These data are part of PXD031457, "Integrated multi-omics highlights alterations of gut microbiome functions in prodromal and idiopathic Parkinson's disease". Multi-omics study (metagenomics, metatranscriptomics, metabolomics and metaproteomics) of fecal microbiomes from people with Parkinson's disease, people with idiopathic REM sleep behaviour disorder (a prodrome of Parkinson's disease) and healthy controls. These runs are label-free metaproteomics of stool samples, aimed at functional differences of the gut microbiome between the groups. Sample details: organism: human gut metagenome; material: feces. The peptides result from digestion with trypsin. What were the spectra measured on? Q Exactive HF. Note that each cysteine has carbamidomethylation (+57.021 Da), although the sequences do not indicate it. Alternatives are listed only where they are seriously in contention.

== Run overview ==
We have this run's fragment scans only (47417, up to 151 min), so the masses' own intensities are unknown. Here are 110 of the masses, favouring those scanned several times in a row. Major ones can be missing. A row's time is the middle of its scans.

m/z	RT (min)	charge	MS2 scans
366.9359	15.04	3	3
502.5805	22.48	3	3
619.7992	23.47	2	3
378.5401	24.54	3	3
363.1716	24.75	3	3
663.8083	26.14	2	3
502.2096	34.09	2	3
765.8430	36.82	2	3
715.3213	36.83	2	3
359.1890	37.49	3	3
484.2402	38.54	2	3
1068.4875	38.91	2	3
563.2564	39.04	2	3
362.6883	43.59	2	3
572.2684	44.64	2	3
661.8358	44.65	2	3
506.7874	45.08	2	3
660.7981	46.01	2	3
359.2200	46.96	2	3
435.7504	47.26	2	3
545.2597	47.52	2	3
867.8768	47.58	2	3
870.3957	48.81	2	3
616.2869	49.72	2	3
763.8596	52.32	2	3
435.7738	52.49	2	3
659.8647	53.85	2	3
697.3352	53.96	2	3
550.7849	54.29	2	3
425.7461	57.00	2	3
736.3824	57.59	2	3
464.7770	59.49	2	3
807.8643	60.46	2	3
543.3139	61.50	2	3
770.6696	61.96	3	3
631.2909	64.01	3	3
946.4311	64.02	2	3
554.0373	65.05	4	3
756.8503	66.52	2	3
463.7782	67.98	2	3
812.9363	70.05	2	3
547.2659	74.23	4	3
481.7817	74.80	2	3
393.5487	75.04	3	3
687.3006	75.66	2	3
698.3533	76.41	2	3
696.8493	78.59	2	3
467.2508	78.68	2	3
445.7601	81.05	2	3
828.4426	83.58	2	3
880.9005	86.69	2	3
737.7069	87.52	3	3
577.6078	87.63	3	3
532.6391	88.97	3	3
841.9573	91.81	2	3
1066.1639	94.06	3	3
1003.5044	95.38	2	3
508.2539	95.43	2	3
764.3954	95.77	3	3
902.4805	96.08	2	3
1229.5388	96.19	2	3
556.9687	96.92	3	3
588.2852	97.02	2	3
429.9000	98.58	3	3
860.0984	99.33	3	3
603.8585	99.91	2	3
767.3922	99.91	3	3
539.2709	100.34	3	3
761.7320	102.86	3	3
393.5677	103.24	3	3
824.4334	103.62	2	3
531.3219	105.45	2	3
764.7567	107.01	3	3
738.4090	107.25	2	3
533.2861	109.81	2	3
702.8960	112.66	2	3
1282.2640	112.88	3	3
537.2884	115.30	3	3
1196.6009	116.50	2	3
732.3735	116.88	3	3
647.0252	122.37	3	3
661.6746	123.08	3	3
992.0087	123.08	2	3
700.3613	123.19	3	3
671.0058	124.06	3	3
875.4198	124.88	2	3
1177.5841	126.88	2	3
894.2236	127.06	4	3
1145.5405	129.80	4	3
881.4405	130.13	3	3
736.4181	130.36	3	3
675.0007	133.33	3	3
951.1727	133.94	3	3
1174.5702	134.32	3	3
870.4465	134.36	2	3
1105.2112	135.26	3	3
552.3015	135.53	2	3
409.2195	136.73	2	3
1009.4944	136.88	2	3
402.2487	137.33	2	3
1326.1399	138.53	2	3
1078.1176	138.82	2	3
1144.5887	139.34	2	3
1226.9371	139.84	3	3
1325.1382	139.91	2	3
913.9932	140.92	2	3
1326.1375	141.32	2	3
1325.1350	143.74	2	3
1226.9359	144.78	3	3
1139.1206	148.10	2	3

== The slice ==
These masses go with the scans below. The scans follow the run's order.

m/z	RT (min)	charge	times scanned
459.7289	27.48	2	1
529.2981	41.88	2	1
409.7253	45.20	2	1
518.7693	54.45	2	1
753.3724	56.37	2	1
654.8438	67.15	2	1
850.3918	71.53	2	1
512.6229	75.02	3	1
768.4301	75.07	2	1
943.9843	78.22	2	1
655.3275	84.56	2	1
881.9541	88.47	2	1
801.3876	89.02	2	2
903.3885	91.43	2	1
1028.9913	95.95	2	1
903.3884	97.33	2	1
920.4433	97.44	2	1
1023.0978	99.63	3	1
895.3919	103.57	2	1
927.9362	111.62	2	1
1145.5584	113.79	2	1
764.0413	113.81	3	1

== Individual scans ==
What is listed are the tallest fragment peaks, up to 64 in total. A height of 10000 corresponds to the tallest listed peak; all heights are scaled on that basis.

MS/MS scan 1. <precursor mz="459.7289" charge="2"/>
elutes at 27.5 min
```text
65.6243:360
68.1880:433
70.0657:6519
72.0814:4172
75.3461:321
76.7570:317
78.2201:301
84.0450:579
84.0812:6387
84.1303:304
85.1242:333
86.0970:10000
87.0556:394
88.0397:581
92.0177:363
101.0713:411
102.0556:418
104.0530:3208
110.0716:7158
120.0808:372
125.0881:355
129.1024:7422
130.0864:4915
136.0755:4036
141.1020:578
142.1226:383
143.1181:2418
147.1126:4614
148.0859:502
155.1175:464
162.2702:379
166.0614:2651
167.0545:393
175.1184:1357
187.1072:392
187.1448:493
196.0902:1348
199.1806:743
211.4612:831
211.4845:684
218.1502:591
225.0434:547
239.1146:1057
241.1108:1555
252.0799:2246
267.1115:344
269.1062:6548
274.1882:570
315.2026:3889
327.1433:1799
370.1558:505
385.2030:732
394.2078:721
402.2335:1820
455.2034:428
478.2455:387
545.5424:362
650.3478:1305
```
Top hit: MHTFSPAK, confident
Marked peaks: y1-H2O at 129.1024 | Imm-H at 110.0716 | b2 at 269.1062 | Imm-P at 70.0657 | Imm-K-NH3 at 84.0812 | y1-NH3 at 130.0864 | y1 at 147.1126 | y3 at 315.2026 | Imm-M at 104.0530 | y4 at 402.2335 | a2 at 241.1108 | y6 at 650.3478 | internal HT at 239.1146 | y4-NH3 at 385.2030 | y7++ at 394.2078 | y2 at 218.1502 | b3 at 370.1558 | Imm-F at 120.0808

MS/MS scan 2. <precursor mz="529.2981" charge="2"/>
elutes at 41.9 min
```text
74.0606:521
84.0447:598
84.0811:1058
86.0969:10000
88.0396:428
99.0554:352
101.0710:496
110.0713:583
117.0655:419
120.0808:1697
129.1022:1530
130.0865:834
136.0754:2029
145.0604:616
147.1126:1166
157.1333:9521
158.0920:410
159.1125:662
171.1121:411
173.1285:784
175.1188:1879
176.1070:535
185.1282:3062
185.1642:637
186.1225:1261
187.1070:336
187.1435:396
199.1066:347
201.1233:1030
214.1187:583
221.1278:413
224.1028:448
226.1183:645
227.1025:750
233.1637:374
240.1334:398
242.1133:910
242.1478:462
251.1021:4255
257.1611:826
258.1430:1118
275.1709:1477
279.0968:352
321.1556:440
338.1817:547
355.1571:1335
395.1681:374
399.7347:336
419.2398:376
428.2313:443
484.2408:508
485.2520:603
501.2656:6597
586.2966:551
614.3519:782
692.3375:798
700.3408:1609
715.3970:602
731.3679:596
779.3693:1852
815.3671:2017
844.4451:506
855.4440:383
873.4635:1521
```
Top hit: ALGTTLPEQK, confident
Marked peaks: Imm-L/I at 86.0969 | a2 at 157.1333 | y4 at 501.2656 | b2 at 185.1282 | y1-H2O at 129.1022 | y8 at 873.4635 | y2 at 275.1709 | y1 at 147.1126 | y2-NH3 at 258.1430 | Imm-K-NH3 at 84.0811 | y1-NH3 at 130.0865 | y2-H2O at 257.1611 | y5 at 614.3519 | internal PE at 227.1025 | y6 at 715.3970 | Imm-E-H2O at 84.0447 | Imm-T at 74.0606 | y4-NH3 at 484.2408 | Imm-Q at 101.0710 | b3 at 242.1478 | y8-H2O++ at 428.2313 | internal LG at 171.1121 | internal PE-CO at 199.1066

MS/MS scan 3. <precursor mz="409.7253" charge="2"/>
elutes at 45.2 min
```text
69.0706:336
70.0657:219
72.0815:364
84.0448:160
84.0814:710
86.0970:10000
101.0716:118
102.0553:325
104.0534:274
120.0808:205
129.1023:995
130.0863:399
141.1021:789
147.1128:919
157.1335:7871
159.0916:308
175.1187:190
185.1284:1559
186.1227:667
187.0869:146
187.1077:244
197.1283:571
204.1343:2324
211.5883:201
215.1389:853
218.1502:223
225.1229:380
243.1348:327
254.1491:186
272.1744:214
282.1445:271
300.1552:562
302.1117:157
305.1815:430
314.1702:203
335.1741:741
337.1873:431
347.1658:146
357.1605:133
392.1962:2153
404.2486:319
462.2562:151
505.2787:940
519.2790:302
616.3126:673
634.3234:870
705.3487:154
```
Top hit: AIEIGMGK, confident
Marked peaks: Imm-L/I at 86.0970 | a2 at 157.1335 | y2 at 204.1343 | y4 at 392.1962 | b2 at 185.1284 | y1-H2O at 129.1023 | y5 at 505.2787 | y1 at 147.1128 | y6 at 634.3234 | internal IE-CO at 215.1389 | y3 at 335.1741 | Imm-K-NH3 at 84.0814 | y6-H2O at 616.3126 | y2-H2O at 186.1227 | internal EIG at 300.1552 | y1-NH3 at 130.0863 | internal IE-H2O at 225.1229 | internal IE at 243.1348 | Imm-E at 102.0553 | Imm-M at 104.0534 | internal EIG-H2O at 282.1445 | y2-NH3 at 187.1077 | b3 at 314.1702 | Imm-E-H2O at 84.0448

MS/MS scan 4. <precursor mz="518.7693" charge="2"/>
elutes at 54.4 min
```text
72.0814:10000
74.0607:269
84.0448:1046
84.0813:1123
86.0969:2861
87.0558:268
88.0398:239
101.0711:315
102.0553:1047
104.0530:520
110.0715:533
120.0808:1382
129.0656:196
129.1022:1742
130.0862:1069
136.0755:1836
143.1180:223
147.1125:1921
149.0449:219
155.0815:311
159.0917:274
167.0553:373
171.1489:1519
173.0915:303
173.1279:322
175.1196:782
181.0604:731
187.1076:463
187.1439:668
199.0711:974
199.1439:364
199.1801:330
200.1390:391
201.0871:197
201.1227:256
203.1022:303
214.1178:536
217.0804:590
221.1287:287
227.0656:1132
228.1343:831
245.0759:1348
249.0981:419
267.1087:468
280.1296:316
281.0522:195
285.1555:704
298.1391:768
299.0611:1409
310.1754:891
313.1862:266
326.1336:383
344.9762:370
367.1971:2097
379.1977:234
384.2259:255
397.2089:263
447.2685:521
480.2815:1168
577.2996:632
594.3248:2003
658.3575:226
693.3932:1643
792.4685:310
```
Top hit: EDVVNLGYK, confident
Marked peaks: Imm-V at 72.0814 | Imm-L/I at 86.0969 | y3 at 367.1971 | y5 at 594.3248 | y1 at 147.1125 | Imm-Y at 136.0755 | y1-H2O at 129.1022 | y6 at 693.3932 | internal VV-CO at 171.1489 | b2 at 245.0759 | y4 at 480.2815 | b2-H2O at 227.0656 | Imm-K-NH3 at 84.0813 | y1-NH3 at 130.0862 | a1 at 102.0553 | Imm-E-H2O at 84.0448 | y2 at 310.1754 | internal NL at 228.1343 | internal NLG at 285.1555 | y5-NH3 at 577.2996 | a2 at 217.0804 | internal VN at 214.1178 | internal NL-CO at 200.1390 | b3-H2O at 326.1336 | internal VV at 199.1439 | Imm-N at 87.0558 | internal VVN at 313.1862 | internal VNLG at 384.2259 | Imm-D at 88.0398

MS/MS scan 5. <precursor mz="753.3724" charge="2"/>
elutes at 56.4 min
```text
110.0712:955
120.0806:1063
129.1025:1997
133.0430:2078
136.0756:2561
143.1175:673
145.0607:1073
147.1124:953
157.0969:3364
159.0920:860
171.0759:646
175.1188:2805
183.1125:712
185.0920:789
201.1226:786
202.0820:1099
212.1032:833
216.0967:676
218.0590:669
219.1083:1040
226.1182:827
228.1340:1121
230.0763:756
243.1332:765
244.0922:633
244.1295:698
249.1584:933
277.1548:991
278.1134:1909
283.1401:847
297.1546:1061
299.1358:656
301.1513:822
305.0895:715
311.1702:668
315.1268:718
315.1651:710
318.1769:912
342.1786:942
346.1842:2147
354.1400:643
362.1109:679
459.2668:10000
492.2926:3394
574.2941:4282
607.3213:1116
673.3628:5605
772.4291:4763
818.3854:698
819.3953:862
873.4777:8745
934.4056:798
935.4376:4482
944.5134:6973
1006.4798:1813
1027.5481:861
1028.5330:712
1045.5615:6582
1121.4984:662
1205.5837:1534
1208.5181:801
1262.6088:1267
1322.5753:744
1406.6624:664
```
Top hit: VGSGCTATVVDLGNR, confident
Marked peaks: y4 at 459.2668 | y8 at 873.4777 | y9 at 944.5134 | y10 at 1045.5615 | y6 at 673.3628 | y7 at 772.4291 | y5 at 574.2941 | b2 at 157.0969 | y1 at 175.1188 | y3 at 346.1842 | Imm-C(cam) at 133.0430 | a2 at 129.1025 | y11 at 1205.5837 | y12 at 1262.6088 | internal GSG at 202.0820 | internal GS at 145.0607 | y10-H2O at 1027.5481 | b4-H2O at 283.1401 | b3-H2O at 226.1182 | b4 at 301.1513 | internal TV at 201.1226 | internal SGC at 305.0895 | y10-NH3 at 1028.5330 | internal TV-H2O at 183.1125 | b3 at 244.1295 | internal GSGC at 362.1109 | internal GC at 218.0590 | y14 at 1406.6624

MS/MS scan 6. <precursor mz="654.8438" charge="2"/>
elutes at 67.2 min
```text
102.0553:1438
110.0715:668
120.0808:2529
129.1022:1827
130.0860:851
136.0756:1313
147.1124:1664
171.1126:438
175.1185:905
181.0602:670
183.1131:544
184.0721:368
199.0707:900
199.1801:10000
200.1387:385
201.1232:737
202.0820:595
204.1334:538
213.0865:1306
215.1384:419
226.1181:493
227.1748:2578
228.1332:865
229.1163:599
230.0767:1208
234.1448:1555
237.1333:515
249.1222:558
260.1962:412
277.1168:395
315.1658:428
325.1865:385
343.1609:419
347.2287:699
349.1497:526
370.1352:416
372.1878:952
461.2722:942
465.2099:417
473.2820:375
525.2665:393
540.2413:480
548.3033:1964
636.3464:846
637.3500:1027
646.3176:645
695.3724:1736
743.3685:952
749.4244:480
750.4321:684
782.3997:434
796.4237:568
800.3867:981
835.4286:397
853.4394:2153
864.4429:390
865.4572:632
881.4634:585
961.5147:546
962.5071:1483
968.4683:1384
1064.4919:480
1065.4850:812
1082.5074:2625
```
Top hit: LLNDGTFSNLSK, confident
Marked peaks: a2 at 199.1801 | y10 at 1082.5074 | b2 at 227.1748 | Imm-F at 120.0808 | y8 at 853.4394 | y5 at 548.3033 | y1-H2O at 129.1022 | y6 at 695.3724 | y1 at 147.1124 | y2 at 234.1448 | y9 at 968.4683 | internal ND at 230.0767 | b7-H2O at 743.3685 | y4 at 461.2722 | internal LN at 228.1332 | y1-NH3 at 130.0860 | y10-NH3 at 1065.4850 | internal LS at 201.1232 | y3 at 347.2287 | internal SN at 202.0820 | y7 at 796.4237 | internal TF at 249.1222 | internal LS-H2O at 183.1131 | internal FSN at 349.1497 | y10-H2O at 1064.4919 | internal SNL at 315.1658 | internal LND at 343.1609 | y8-H2O at 835.4286 | internal LN-CO at 200.1387 | internal SN-H2O at 184.0721

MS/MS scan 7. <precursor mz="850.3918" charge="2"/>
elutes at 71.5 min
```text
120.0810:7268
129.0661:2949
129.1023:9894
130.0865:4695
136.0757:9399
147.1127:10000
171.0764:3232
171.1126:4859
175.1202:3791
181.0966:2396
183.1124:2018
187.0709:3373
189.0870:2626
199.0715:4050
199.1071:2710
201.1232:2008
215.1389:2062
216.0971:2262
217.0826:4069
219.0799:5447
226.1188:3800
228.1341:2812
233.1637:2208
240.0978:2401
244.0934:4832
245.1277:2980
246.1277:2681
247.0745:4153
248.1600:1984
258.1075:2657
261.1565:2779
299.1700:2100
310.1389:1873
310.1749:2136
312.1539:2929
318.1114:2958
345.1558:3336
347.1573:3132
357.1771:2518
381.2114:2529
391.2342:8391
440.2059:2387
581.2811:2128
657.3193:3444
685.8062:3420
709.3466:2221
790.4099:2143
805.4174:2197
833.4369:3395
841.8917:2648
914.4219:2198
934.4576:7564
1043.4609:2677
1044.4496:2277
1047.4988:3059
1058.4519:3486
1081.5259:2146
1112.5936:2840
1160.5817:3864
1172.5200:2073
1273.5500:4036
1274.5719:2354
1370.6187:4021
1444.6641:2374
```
Top hit: DTIPTEEEQFEAYK, confident
Marked peaks: y1 at 147.1127 | y1-H2O at 129.1023 | Imm-Y at 136.0757 | Imm-F at 120.0810 | y1-NH3 at 130.0865 | b2 at 217.0826 | b2-H2O at 199.0715 | y10 at 1273.5500 | y11 at 1370.6187 | b6 at 657.3193 | y11++ at 685.8062 | b3-H2O at 312.1539 | b9 at 1043.4609 | precursor-NH3++ at 841.8917 | a2 at 189.0870 | y3 at 381.2114 | y7 at 914.4219 | y2 at 310.1749 | y9 at 1172.5200

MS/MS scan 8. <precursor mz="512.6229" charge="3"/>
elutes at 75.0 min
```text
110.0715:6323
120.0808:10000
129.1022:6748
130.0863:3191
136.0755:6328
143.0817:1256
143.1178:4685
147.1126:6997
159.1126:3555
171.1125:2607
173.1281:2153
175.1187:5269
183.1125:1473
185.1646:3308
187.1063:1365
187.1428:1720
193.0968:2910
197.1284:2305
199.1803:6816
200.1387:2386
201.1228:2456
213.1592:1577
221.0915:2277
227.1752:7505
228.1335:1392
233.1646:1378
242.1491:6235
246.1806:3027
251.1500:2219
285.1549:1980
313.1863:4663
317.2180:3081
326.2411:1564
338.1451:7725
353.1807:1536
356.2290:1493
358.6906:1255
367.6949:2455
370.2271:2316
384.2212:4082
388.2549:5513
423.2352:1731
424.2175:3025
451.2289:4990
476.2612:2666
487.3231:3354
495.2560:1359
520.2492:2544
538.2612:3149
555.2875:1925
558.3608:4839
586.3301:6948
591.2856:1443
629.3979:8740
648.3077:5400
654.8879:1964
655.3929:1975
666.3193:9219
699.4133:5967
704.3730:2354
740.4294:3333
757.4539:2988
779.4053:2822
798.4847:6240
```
Top hit: AEHLSQIQAAVAAVK, confident
Marked peaks: b6 at 666.3193 | y7 at 629.3979 | b3 at 338.1451 | y1 at 147.1126 | y1-H2O at 129.1022 | Imm-H at 110.0715 | internal AAV at 242.1491 | y4 at 388.2549 | b6-H2O at 648.3077 | b4 at 451.2289 | y6 at 558.3608 | internal IQA at 313.1863 | internal IQAA at 384.2212 | y3++ at 159.1126 | y5 at 487.3231 | y8-NH3 at 740.4294 | y1-NH3 at 130.0863 | b5 at 538.2612 | y3 at 317.2180 | y2 at 246.1806 | y8 at 757.4539 | b7 at 779.4053 | b5-H2O at 520.2492 | a4 at 423.2352

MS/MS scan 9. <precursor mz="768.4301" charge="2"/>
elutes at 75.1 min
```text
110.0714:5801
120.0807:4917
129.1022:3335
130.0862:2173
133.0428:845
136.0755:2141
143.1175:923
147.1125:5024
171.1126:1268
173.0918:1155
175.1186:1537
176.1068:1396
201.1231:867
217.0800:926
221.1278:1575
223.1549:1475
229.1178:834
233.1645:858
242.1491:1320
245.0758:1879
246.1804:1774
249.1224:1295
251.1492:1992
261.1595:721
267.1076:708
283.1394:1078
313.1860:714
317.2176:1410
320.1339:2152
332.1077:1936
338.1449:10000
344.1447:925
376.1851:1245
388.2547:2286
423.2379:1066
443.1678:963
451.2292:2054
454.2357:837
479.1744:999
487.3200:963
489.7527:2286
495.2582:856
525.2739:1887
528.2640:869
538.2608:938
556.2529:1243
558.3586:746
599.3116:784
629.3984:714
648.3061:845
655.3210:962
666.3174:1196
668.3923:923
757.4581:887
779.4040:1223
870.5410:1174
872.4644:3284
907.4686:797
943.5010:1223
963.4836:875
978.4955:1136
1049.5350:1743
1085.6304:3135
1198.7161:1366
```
The same neutral mass as scan 8, in a different charge state and at about the same time. The peaks in common include scan 8's y1, y2, y3, y4, y5, y6, y7 and y8.
Top hit: AEHLSQIQAAVAAVK, confident
Marked peaks: b3 at 338.1449 | Imm-H at 110.0714 | y1 at 147.1125 | y1-H2O at 129.1022 | y11 at 1085.6304 | y4 at 388.2547 | b9++ at 489.7527 | y1-NH3 at 130.0862 | b3-H2O at 320.1339 | b4 at 451.2292 | internal HL at 251.1492 | b10++ at 525.2739 | y2 at 246.1804 | b10 at 1049.5350 | internal HL-CO at 223.1549 | y3 at 317.2176 | y12 at 1198.7161 | internal QI at 242.1491 | internal AV at 171.1126 | b7 at 779.4040 | b6 at 666.3174 | y9 at 870.5410 | a2 at 173.0918 | b9 at 978.4955 | y5 at 487.3200 | b5 at 538.2608 | internal AV-CO at 143.1175 | y13++ at 668.3923 | y8 at 757.4581 | internal LS at 201.1231 | b6-H2O at 648.3061 | b8++ at 454.2357 | b8 at 907.4686 | y6 at 558.3586 | internal IQA at 313.1860 | y7 at 629.3984 | internal EH at 267.1076

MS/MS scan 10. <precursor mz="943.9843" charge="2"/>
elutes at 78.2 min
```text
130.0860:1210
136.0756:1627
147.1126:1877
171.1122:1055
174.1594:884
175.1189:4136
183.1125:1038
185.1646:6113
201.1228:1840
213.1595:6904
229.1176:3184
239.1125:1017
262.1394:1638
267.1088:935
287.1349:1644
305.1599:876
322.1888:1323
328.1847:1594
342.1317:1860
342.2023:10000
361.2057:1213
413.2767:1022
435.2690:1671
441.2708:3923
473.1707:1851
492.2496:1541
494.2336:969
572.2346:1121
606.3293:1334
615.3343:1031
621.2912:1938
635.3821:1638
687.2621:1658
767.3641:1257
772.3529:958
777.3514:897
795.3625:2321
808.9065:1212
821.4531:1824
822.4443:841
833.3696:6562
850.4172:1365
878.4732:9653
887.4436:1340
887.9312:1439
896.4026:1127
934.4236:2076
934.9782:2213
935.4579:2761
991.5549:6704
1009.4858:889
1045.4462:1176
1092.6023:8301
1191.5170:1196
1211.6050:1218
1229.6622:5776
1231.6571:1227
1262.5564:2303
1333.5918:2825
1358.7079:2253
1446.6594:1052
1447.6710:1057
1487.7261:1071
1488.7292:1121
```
Top hit: IGTGAEEHTLGGETVLFR, confident
Marked peaks: y8 at 878.4732 | y10 at 1092.6023 | internal VL at 213.1595 | y9 at 991.5549 | internal VL-CO at 185.1646 | y11 at 1229.6622 | y1 at 175.1189 | precursor-NH3++ at 935.4579 | b8 at 795.3625 | y12 at 1358.7079 | precursor-H2O++ at 934.9782 | internal TV at 201.1228 | y7 at 821.4531 | y3 at 435.2690 | internal GTGA at 287.1349 | y5 at 635.3821 | y16-NH3++ at 850.4172 | y17++ at 887.4436 | y11-H2O++ at 606.3293 | y2 at 322.1888 | a8 at 767.3641 | b9 at 896.4026 | y13 iso1 at 1488.7292 | y13 at 1487.7261 | b2 at 171.1122 | internal TV-H2O at 183.1125 | y11++ at 615.3343 | internal HT at 239.1125 | internal EH at 267.1088 | b8-H2O at 777.3514 | b10 at 1009.4858 | y2-NH3 at 305.1599

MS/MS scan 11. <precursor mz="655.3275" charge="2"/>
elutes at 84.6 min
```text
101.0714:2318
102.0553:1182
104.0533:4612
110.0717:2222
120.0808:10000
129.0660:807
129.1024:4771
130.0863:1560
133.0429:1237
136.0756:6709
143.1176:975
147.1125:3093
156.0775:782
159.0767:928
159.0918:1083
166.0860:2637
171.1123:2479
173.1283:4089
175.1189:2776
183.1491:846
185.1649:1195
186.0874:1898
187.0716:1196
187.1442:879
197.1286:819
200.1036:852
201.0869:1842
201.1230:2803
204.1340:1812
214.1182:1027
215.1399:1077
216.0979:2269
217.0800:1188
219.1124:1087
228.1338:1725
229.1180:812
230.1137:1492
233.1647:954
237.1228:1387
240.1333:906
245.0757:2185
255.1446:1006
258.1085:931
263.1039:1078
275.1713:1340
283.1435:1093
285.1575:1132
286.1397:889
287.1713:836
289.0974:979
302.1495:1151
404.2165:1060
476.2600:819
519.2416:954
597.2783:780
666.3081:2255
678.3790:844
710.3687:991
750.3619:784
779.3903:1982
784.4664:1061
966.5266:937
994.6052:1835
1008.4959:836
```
Top hit: not identified

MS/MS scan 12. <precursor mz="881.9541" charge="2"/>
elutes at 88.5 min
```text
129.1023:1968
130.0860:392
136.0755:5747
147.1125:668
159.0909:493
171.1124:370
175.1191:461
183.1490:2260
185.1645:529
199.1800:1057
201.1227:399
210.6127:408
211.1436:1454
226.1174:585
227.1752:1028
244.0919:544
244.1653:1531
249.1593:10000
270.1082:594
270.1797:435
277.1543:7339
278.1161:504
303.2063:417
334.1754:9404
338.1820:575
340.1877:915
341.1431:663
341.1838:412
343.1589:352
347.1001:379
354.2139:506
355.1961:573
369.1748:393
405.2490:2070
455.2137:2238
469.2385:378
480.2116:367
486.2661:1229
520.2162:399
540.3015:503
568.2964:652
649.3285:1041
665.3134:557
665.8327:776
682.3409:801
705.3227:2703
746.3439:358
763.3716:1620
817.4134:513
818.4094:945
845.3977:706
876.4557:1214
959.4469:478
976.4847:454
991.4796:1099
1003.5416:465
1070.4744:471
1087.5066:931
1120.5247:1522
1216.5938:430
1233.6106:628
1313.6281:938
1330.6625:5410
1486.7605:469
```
Top hit: YIGVPLEDINYNQPK, confident
Marked peaks: a2 at 249.1593 | b3 at 334.1754 | b2 at 277.1543 | Imm-Y at 136.0755 | y11 at 1330.6625 | internal PL-CO at 183.1490 | internal PLED at 455.2137 | y1-H2O at 129.1023 | y6 at 763.3716 | y2 at 244.1653 | y9 at 1120.5247 | internal PL at 211.1436 | y4 at 486.2661 | y7 at 876.4557 | y8 at 991.4796 | y5 at 649.3285 | y11-NH3 at 1313.6281 | internal PLE at 340.1877 | internal PLEDIN at 682.3409 | y11++ at 665.8327 | y1 at 147.1125 | internal PLEDI at 568.2964 | y10 at 1233.6106 | internal QP at 226.1174 | y3-NH3 at 355.1961 | y3-H2O at 354.2139 | y13 at 1486.7605 | internal IGV at 270.1797 | internal NYNQ at 520.2162 | y1-NH3 at 130.0860 | y4-NH3 at 469.2385 | internal IG at 171.1124 | y6-NH3 at 746.3439 | internal DIN at 343.1589

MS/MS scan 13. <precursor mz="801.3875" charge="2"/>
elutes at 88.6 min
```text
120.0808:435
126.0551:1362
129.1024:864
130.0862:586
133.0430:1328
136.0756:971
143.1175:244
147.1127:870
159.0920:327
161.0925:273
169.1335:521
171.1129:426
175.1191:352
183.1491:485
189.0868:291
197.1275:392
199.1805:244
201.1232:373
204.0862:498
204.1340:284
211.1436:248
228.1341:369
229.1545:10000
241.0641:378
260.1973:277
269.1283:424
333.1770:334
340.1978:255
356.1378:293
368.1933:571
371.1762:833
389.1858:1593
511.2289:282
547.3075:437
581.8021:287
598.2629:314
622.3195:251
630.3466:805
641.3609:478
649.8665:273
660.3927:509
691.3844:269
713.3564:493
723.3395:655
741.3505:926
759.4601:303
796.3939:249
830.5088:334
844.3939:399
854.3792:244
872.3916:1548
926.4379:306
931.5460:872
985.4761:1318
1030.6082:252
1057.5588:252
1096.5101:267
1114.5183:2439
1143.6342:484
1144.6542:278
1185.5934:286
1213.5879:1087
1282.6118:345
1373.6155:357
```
Top hit: TSSLQSHMLEVCPL, confident
Marked peaks: y2 at 229.1545 | b10 at 1114.5183 | y3 at 389.1858 | b8 at 872.3916 | Imm-C(cam) at 133.0430 | b9 at 985.4761 | b11 at 1213.5879 | b7 at 741.3505 | b7++ at 371.1762 | b7-H2O at 723.3395 | a7 at 713.3564 | a8 at 844.3939 | internal SL at 201.1232 | b12 at 1373.6155 | internal SHM at 356.1378 | b2 at 189.0868 | a11 at 1185.5934 | internal HMLE at 511.2289 | a2 at 161.0925 | b10-H2O at 1096.5101 | y2-H2O at 211.1436 | b8-H2O at 854.3792

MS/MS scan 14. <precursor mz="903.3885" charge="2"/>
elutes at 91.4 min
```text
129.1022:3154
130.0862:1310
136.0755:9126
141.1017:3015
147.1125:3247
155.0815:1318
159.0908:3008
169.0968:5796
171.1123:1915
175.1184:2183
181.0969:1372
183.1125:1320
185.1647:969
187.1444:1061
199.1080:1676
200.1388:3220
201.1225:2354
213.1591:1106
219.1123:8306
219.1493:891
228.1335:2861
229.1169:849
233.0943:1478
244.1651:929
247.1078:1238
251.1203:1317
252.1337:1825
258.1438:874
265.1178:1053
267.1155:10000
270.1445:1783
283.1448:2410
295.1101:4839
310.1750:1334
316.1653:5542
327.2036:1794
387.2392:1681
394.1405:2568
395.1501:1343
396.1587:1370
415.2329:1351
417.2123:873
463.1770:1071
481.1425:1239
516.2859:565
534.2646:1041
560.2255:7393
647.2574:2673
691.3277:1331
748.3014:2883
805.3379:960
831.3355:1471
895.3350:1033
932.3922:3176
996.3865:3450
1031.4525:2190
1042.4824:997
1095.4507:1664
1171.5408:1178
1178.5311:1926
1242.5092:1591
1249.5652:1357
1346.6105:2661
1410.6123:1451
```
Top hit: YMTPAFVTM[Oxidation]TSPCHF, confident
Marked peaks: a2 at 267.1155 | Imm-Y at 136.0755 | y4 at 560.2255 | internal PAF at 316.1653 | b2 at 295.1101 | y8 at 996.3865 | y8-CH4SO at 932.3922 | y6 at 748.3014 | y5 at 647.2574 | y12-CH4SO at 1346.6105 | y9-CH4SO at 1031.4525 | y10-CH4SO at 1178.5311 | internal TPA-H2O at 252.1337 | internal TPA at 270.1445 | y9 at 1095.4507 | y10 at 1242.5092 | y7-CH4SO at 831.3355 | y12 at 1410.6123 | b3 at 396.1587 | y11-CH4SO at 1249.5652 | internal PAFV at 415.2329 | internal PCH at 395.1501 | y3 at 463.1770 | y7 at 895.3350 | internal TPAF at 417.2123

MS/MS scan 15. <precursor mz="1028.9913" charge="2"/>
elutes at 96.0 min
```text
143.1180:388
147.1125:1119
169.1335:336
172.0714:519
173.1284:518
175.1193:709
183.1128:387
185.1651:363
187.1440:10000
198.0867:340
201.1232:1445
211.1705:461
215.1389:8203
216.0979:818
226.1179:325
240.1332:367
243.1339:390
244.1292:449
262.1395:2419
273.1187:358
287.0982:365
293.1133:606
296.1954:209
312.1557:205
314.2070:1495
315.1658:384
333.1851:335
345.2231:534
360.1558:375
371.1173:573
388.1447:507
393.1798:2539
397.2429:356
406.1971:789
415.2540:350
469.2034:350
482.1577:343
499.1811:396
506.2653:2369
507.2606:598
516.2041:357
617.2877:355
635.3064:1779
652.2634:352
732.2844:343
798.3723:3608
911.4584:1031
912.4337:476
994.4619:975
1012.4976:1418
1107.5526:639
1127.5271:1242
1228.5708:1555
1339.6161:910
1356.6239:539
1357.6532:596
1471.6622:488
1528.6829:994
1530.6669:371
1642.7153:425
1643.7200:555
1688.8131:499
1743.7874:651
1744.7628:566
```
Top hit: TIVTNGDQTDTIYELMDK, confident
Marked peaks: a2 at 187.1440 | b2 at 215.1389 | y6 at 798.3723 | y3 at 393.1798 | y2 at 262.1395 | y4 at 506.2653 | y5 at 635.3064 | y10 at 1228.5708 | b3 at 314.2070 | internal VT at 201.1232 | y8 at 1012.4976 | y9 at 1127.5271 | y1 at 147.1125 | y7 at 911.4584 | y13 at 1528.6829 | y11-NH3 at 1339.6161 | internal TN at 216.0979 | internal IYE at 406.1971 | y15 at 1743.7874 | internal YE at 293.1133 | y14 iso1 at 1643.7200 | y11 at 1356.6239 | internal NG at 172.0714 | internal VT-CO at 173.1284 | internal TNGD at 388.1447 | y12 at 1471.6622 | b9-H2O at 912.4337 | y2-H2O at 244.1292 | y14 at 1642.7153 | internal EL at 243.1339 | internal VT-H2O at 183.1128 | internal VTN at 315.1658 | internal LMD at 360.1558 | internal NGD at 287.0982 | internal TNG at 273.1187 | b4-H2O at 397.2429 | b4 at 415.2540 | internal TN-H2O at 198.0867 | b3-H2O at 296.1954

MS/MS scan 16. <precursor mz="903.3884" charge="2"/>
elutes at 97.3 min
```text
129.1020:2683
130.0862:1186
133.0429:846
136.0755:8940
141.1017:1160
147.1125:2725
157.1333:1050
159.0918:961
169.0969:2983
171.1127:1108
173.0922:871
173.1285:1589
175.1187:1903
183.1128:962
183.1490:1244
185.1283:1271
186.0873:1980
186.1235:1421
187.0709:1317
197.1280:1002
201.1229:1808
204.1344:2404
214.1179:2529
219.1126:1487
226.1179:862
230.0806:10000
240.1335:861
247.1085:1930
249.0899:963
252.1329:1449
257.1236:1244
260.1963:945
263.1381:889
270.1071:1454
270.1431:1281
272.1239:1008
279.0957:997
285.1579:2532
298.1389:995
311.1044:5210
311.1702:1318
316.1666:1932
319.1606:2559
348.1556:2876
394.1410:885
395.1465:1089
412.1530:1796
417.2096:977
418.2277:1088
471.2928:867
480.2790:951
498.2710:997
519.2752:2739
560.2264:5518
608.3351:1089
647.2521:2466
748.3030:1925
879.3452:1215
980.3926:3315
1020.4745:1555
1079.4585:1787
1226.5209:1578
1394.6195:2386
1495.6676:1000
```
Same precursor as scan 14, but 6 min later. A modification may sit on another residue here, which would move the fragments between the two sites. The peaks in common include that scan's y4, y5 and y6.
Top hit: YM[Oxidation]TPAFVTMTSPCHF, confident
Marked peaks: Imm-Y at 136.0755 | y4 at 560.2264 | b2 at 311.1044 | y8 at 980.3926 | b3-CH4SO at 348.1556 | y5 at 647.2521 | y12 at 1394.6195 | internal PAF at 316.1666 | b2-CH4SO at 247.1085 | y6 at 748.3030 | b3 at 412.1530 | y9 at 1079.4585 | y10 at 1226.5209 | internal TPA-H2O at 252.1329 | internal TPA at 270.1431 | y7 at 879.3452 | internal PCH at 395.1465 | y13 at 1495.6676 | internal TPAF at 417.2096 | b3-H2O at 394.1410 | Imm-C(cam) at 133.0429

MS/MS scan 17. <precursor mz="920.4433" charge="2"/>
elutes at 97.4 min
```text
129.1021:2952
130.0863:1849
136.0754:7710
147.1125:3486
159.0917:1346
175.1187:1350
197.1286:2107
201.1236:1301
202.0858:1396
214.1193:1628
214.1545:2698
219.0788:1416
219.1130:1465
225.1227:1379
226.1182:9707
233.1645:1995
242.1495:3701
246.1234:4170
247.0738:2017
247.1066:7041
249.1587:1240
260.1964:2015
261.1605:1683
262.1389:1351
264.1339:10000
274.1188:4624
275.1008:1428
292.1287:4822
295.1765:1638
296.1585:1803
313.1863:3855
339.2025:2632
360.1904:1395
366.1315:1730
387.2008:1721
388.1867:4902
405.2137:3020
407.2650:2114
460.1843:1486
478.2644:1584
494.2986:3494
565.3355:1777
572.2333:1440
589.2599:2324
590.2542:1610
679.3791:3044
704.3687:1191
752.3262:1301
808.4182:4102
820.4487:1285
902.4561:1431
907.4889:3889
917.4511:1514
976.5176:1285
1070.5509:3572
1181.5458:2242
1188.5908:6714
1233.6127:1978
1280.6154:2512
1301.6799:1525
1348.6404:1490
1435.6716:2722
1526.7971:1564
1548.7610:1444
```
Top hit: QYLSDYYVENASFLK, confident
Marked peaks: a2 at 264.1339 | Imm-Y at 136.0754 | b3-NH3 at 388.1867 | b2 at 292.1287 | b2-H2O at 274.1188 | y7 at 808.4182 | y8 at 907.4889 | y9 at 1070.5509 | y4 at 494.2986 | y1 at 147.1125 | y6 at 679.3791 | b3 at 405.2137 | y1-H2O at 129.1021 | y12 at 1435.6716 | b5-H2O at 589.2599 | y3 at 407.2650 | y2 at 260.1964 | internal FL-CO at 233.1645 | y10 at 1233.6127 | y1-NH3 at 130.0863 | y5 at 565.3355 | internal SDY at 366.1315 | b3-H2O at 387.2008 | internal FL at 261.1605 | y11 at 1348.6404 | y13 at 1548.7610 | b2-NH3 at 275.1008 | internal LS at 201.1236 | b6-H2O at 752.3262

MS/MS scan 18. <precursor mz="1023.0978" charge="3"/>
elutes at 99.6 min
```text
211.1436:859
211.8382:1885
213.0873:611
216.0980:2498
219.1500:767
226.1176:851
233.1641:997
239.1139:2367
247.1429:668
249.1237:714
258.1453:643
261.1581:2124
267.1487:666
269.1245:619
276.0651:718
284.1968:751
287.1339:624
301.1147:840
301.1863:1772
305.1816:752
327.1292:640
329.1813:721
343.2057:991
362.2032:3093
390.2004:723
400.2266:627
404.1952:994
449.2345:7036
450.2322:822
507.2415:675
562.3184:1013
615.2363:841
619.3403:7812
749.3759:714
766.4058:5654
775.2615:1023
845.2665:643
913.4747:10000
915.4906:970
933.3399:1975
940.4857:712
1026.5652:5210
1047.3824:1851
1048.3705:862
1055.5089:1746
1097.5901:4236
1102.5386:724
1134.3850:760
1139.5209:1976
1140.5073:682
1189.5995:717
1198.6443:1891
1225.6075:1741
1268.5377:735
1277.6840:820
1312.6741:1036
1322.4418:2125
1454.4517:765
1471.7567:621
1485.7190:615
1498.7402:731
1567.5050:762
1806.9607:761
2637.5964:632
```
Top hit: GMASMHCSANCDMNGENTAIFFGLSGTGK via the M+2 peak, confident
Marked peaks: y9 at 913.4747 | y7 at 619.3403 | y5 at 449.2345 | y8 at 766.4058 | y10 at 1026.5652 | y11 at 1097.5901 | y4 at 362.2032 | internal NT at 216.0980 | b12 at 1322.4418 | internal IF at 261.1581 | b9 at 933.3399 | y12 at 1198.6443 | b10 at 1047.3824 | y13 at 1312.6741 | b7 at 775.2615 | y6 at 562.3184 | internal IF-CO at 233.1641 | b6 at 615.2363 | internal NGE at 301.1147 | b14 at 1567.5050 | y3 at 305.1816 | y15 at 1498.7402 | internal CD at 276.0651 | y8-NH3 at 749.3759 | internal GLS at 258.1453 | internal NTA at 287.1339 | internal NTA-H2O at 269.1245

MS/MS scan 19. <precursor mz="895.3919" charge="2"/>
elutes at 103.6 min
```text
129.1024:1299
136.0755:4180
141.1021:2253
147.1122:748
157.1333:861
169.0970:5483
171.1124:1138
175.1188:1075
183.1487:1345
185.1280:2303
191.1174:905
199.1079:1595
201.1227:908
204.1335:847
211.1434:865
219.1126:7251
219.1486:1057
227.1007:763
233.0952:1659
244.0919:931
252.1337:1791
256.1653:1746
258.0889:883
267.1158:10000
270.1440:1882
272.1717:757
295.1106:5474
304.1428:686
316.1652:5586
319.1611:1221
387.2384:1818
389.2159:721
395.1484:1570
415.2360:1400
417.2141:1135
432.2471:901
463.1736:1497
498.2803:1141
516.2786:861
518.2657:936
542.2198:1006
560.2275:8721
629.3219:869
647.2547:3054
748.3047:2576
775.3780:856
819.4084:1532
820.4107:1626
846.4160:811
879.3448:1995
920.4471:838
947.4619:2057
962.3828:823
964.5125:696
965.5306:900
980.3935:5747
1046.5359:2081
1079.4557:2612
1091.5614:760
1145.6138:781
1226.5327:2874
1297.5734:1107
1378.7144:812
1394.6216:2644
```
Compared with scan 16, the neutral mass is about 15.99 Da lighter. Recurring here: scan 16's y4, y5, y6, y7, y8, y9, y10 and y12. Shifted by that mass: that scan's b2 to 295.1106.
Top hit: YMTPAFVTMTSPCHF, confident
Marked peaks: a2 at 267.1158 | y4 at 560.2275 | internal AF at 219.1126 | y8 at 980.3935 | internal PAF at 316.1652 | internal PA at 169.0970 | b2 at 295.1106 | Imm-Y at 136.0755 | y5 at 647.2547 | y10 at 1226.5327 | y12 at 1394.6216 | y9 at 1079.4557 | y6 at 748.3047 | internal PA-CO at 141.1021 | y7 at 879.3448 | internal TPA at 270.1440 | internal TPA-H2O at 252.1337 | internal MT at 233.0952 | internal TP at 199.1079 | internal PCH at 395.1484 | y3 at 463.1736 | internal PAFV at 415.2360 | internal TP-CO at 171.1124 | internal TPAF at 417.2141 | y11 at 1297.5734 | y4-H2O at 542.2198 | internal VT at 201.1227 | internal AF-CO at 191.1174 | internal PC at 258.0889 | internal PAFVT at 516.2786 | y8-H2O at 962.3828

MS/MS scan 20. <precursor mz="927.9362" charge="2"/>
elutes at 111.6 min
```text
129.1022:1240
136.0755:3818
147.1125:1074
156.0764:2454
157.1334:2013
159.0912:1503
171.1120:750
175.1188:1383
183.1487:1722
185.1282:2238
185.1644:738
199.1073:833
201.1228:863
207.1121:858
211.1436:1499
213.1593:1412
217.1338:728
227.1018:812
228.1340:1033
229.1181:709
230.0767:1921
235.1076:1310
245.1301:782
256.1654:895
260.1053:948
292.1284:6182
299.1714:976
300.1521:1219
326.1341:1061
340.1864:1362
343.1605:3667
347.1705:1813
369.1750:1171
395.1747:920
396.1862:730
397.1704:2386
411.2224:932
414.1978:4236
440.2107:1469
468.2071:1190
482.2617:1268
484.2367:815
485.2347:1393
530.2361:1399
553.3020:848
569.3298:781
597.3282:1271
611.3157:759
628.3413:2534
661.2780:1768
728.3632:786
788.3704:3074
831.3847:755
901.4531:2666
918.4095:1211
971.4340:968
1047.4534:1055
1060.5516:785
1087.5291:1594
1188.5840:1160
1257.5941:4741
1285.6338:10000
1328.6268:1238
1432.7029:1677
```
Top hit: YAGMFPTWLCPEQVR, confident
Marked peaks: y10 at 1285.6338 | b3 at 292.1284 | Imm-Y at 136.0755 | y6 at 788.3704 | y7 at 901.4531 | y5 at 628.3413 | y11 at 1432.7029 | y8 at 1087.5291 | Imm-W at 159.0912 | y1 at 175.1188 | b2 at 235.1076 | y9 at 1188.5840 | internal AGM at 260.1053 | a2 at 207.1121 | y5-NH3 at 611.3157

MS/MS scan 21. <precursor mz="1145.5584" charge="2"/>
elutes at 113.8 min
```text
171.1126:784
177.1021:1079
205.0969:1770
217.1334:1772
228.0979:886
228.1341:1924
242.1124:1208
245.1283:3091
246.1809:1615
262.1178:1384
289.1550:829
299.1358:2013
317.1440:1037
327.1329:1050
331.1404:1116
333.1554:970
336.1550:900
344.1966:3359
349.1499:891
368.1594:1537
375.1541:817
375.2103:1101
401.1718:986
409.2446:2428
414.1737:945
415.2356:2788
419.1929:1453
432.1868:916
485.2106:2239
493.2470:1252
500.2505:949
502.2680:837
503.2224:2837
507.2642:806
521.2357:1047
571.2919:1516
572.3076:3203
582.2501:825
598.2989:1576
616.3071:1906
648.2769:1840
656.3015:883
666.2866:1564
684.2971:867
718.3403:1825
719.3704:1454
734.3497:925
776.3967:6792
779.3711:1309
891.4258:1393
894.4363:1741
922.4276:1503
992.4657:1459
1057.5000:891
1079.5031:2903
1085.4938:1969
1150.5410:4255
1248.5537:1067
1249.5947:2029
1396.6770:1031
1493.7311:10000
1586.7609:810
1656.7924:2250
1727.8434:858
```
Top hit: IGFGSTAYPFVASTDGFYYVK, confident
Marked peaks: y13 at 1493.7311 | y6 at 776.3967 | y10 at 1150.5410 | internal PFV at 344.1966 | y4 at 572.3076 | internal PF at 245.1283 | y9 at 1079.5031 | internal PFVA at 415.2356 | y3 at 409.2446 | y14 at 1656.7924 | b7-H2O at 616.3071 | internal PF-CO at 217.1334 | internal GF at 205.0969 | b9 at 894.4363 | y2 at 246.1809 | internal GFY at 368.1594 | y8 at 992.4657 | y5 at 719.3704 | y7 at 891.4258 | internal GFG at 262.1178 | b8-H2O at 779.3711 | internal GF-CO at 177.1021 | internal YY at 327.1329 | internal GSTA at 317.1440 | y12 at 1396.6770 | internal TAY at 336.1550 | internal GFGS at 349.1499 | y15 at 1727.8434 | internal PFVAS at 502.2680 | b2 at 171.1126

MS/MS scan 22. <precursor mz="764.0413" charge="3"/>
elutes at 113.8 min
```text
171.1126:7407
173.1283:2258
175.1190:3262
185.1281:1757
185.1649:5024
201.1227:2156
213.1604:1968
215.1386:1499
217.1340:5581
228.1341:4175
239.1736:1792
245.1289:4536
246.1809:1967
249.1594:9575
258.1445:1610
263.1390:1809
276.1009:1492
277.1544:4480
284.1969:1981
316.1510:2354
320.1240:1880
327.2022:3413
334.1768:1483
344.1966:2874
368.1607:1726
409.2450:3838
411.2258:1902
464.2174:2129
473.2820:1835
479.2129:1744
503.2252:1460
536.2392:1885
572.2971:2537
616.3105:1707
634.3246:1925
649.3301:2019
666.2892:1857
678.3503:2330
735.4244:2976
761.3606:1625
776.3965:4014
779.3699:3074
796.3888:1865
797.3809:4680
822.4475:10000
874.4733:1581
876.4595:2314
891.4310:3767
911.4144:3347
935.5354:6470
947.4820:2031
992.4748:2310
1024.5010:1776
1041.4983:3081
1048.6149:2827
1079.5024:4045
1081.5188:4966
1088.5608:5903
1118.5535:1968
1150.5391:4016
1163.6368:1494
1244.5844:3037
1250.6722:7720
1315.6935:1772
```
Same neutral mass as scan 21, at another charge and at about the same time. Recurring here: that scan's b2, y2, y3, y6, y7, y8, y9 and y10.
Top hit: IGFGSTAYPFVASTDGFYYVK, confident
Marked peaks: b2 at 171.1126 | b8 at 797.3809 | y9 at 1079.5024 | y10 at 1150.5391 | y6 at 776.3965 | y3 at 409.2450 | y7 at 891.4310 | b10 at 1041.4983 | b8-H2O at 779.3699 | internal PFV at 344.1966 | y8 at 992.4748 | y2 at 246.1809 | b7 at 634.3246 | internal DGF at 320.1240 | internal GFY at 368.1607 | b7-H2O at 616.3105 | internal VAS at 258.1445

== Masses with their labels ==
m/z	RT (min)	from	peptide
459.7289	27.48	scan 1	MHTFSPAK
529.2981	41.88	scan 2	ALGTTLPEQK
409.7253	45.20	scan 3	AIEIGMGK
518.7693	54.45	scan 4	EDVVNLGYK
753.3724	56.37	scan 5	VGSGCTATVVDLGNR
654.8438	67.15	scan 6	LLNDGTFSNLSK
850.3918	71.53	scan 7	DTIPTEEEQFEAYK
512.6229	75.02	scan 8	AEHLSQIQAAVAAVK
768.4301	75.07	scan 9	AEHLSQIQAAVAAVK
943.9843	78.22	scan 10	IGTGAEEHTLGGETVLFR
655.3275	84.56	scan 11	unknown
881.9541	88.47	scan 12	YIGVPLEDINYNQPK
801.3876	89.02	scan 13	TSSLQSHMLEVCPL
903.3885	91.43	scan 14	YMTPAFVTM[Oxidation]TSPCHF
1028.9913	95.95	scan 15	TIVTNGDQTDTIYELMDK
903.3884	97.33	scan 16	YM[Oxidation]TPAFVTMTSPCHF
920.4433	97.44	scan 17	QYLSDYYVENASFLK
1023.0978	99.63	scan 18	GMASMHCSANCDMNGENTAIFFGLSGTGK via the M+2 peak
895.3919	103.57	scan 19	YMTPAFVTMTSPCHF
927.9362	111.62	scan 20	YAGMFPTWLCPEQVR
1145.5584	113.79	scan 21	IGFGSTAYPFVASTDGFYYVK
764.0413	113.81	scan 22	IGFGSTAYPFVASTDGFYYVK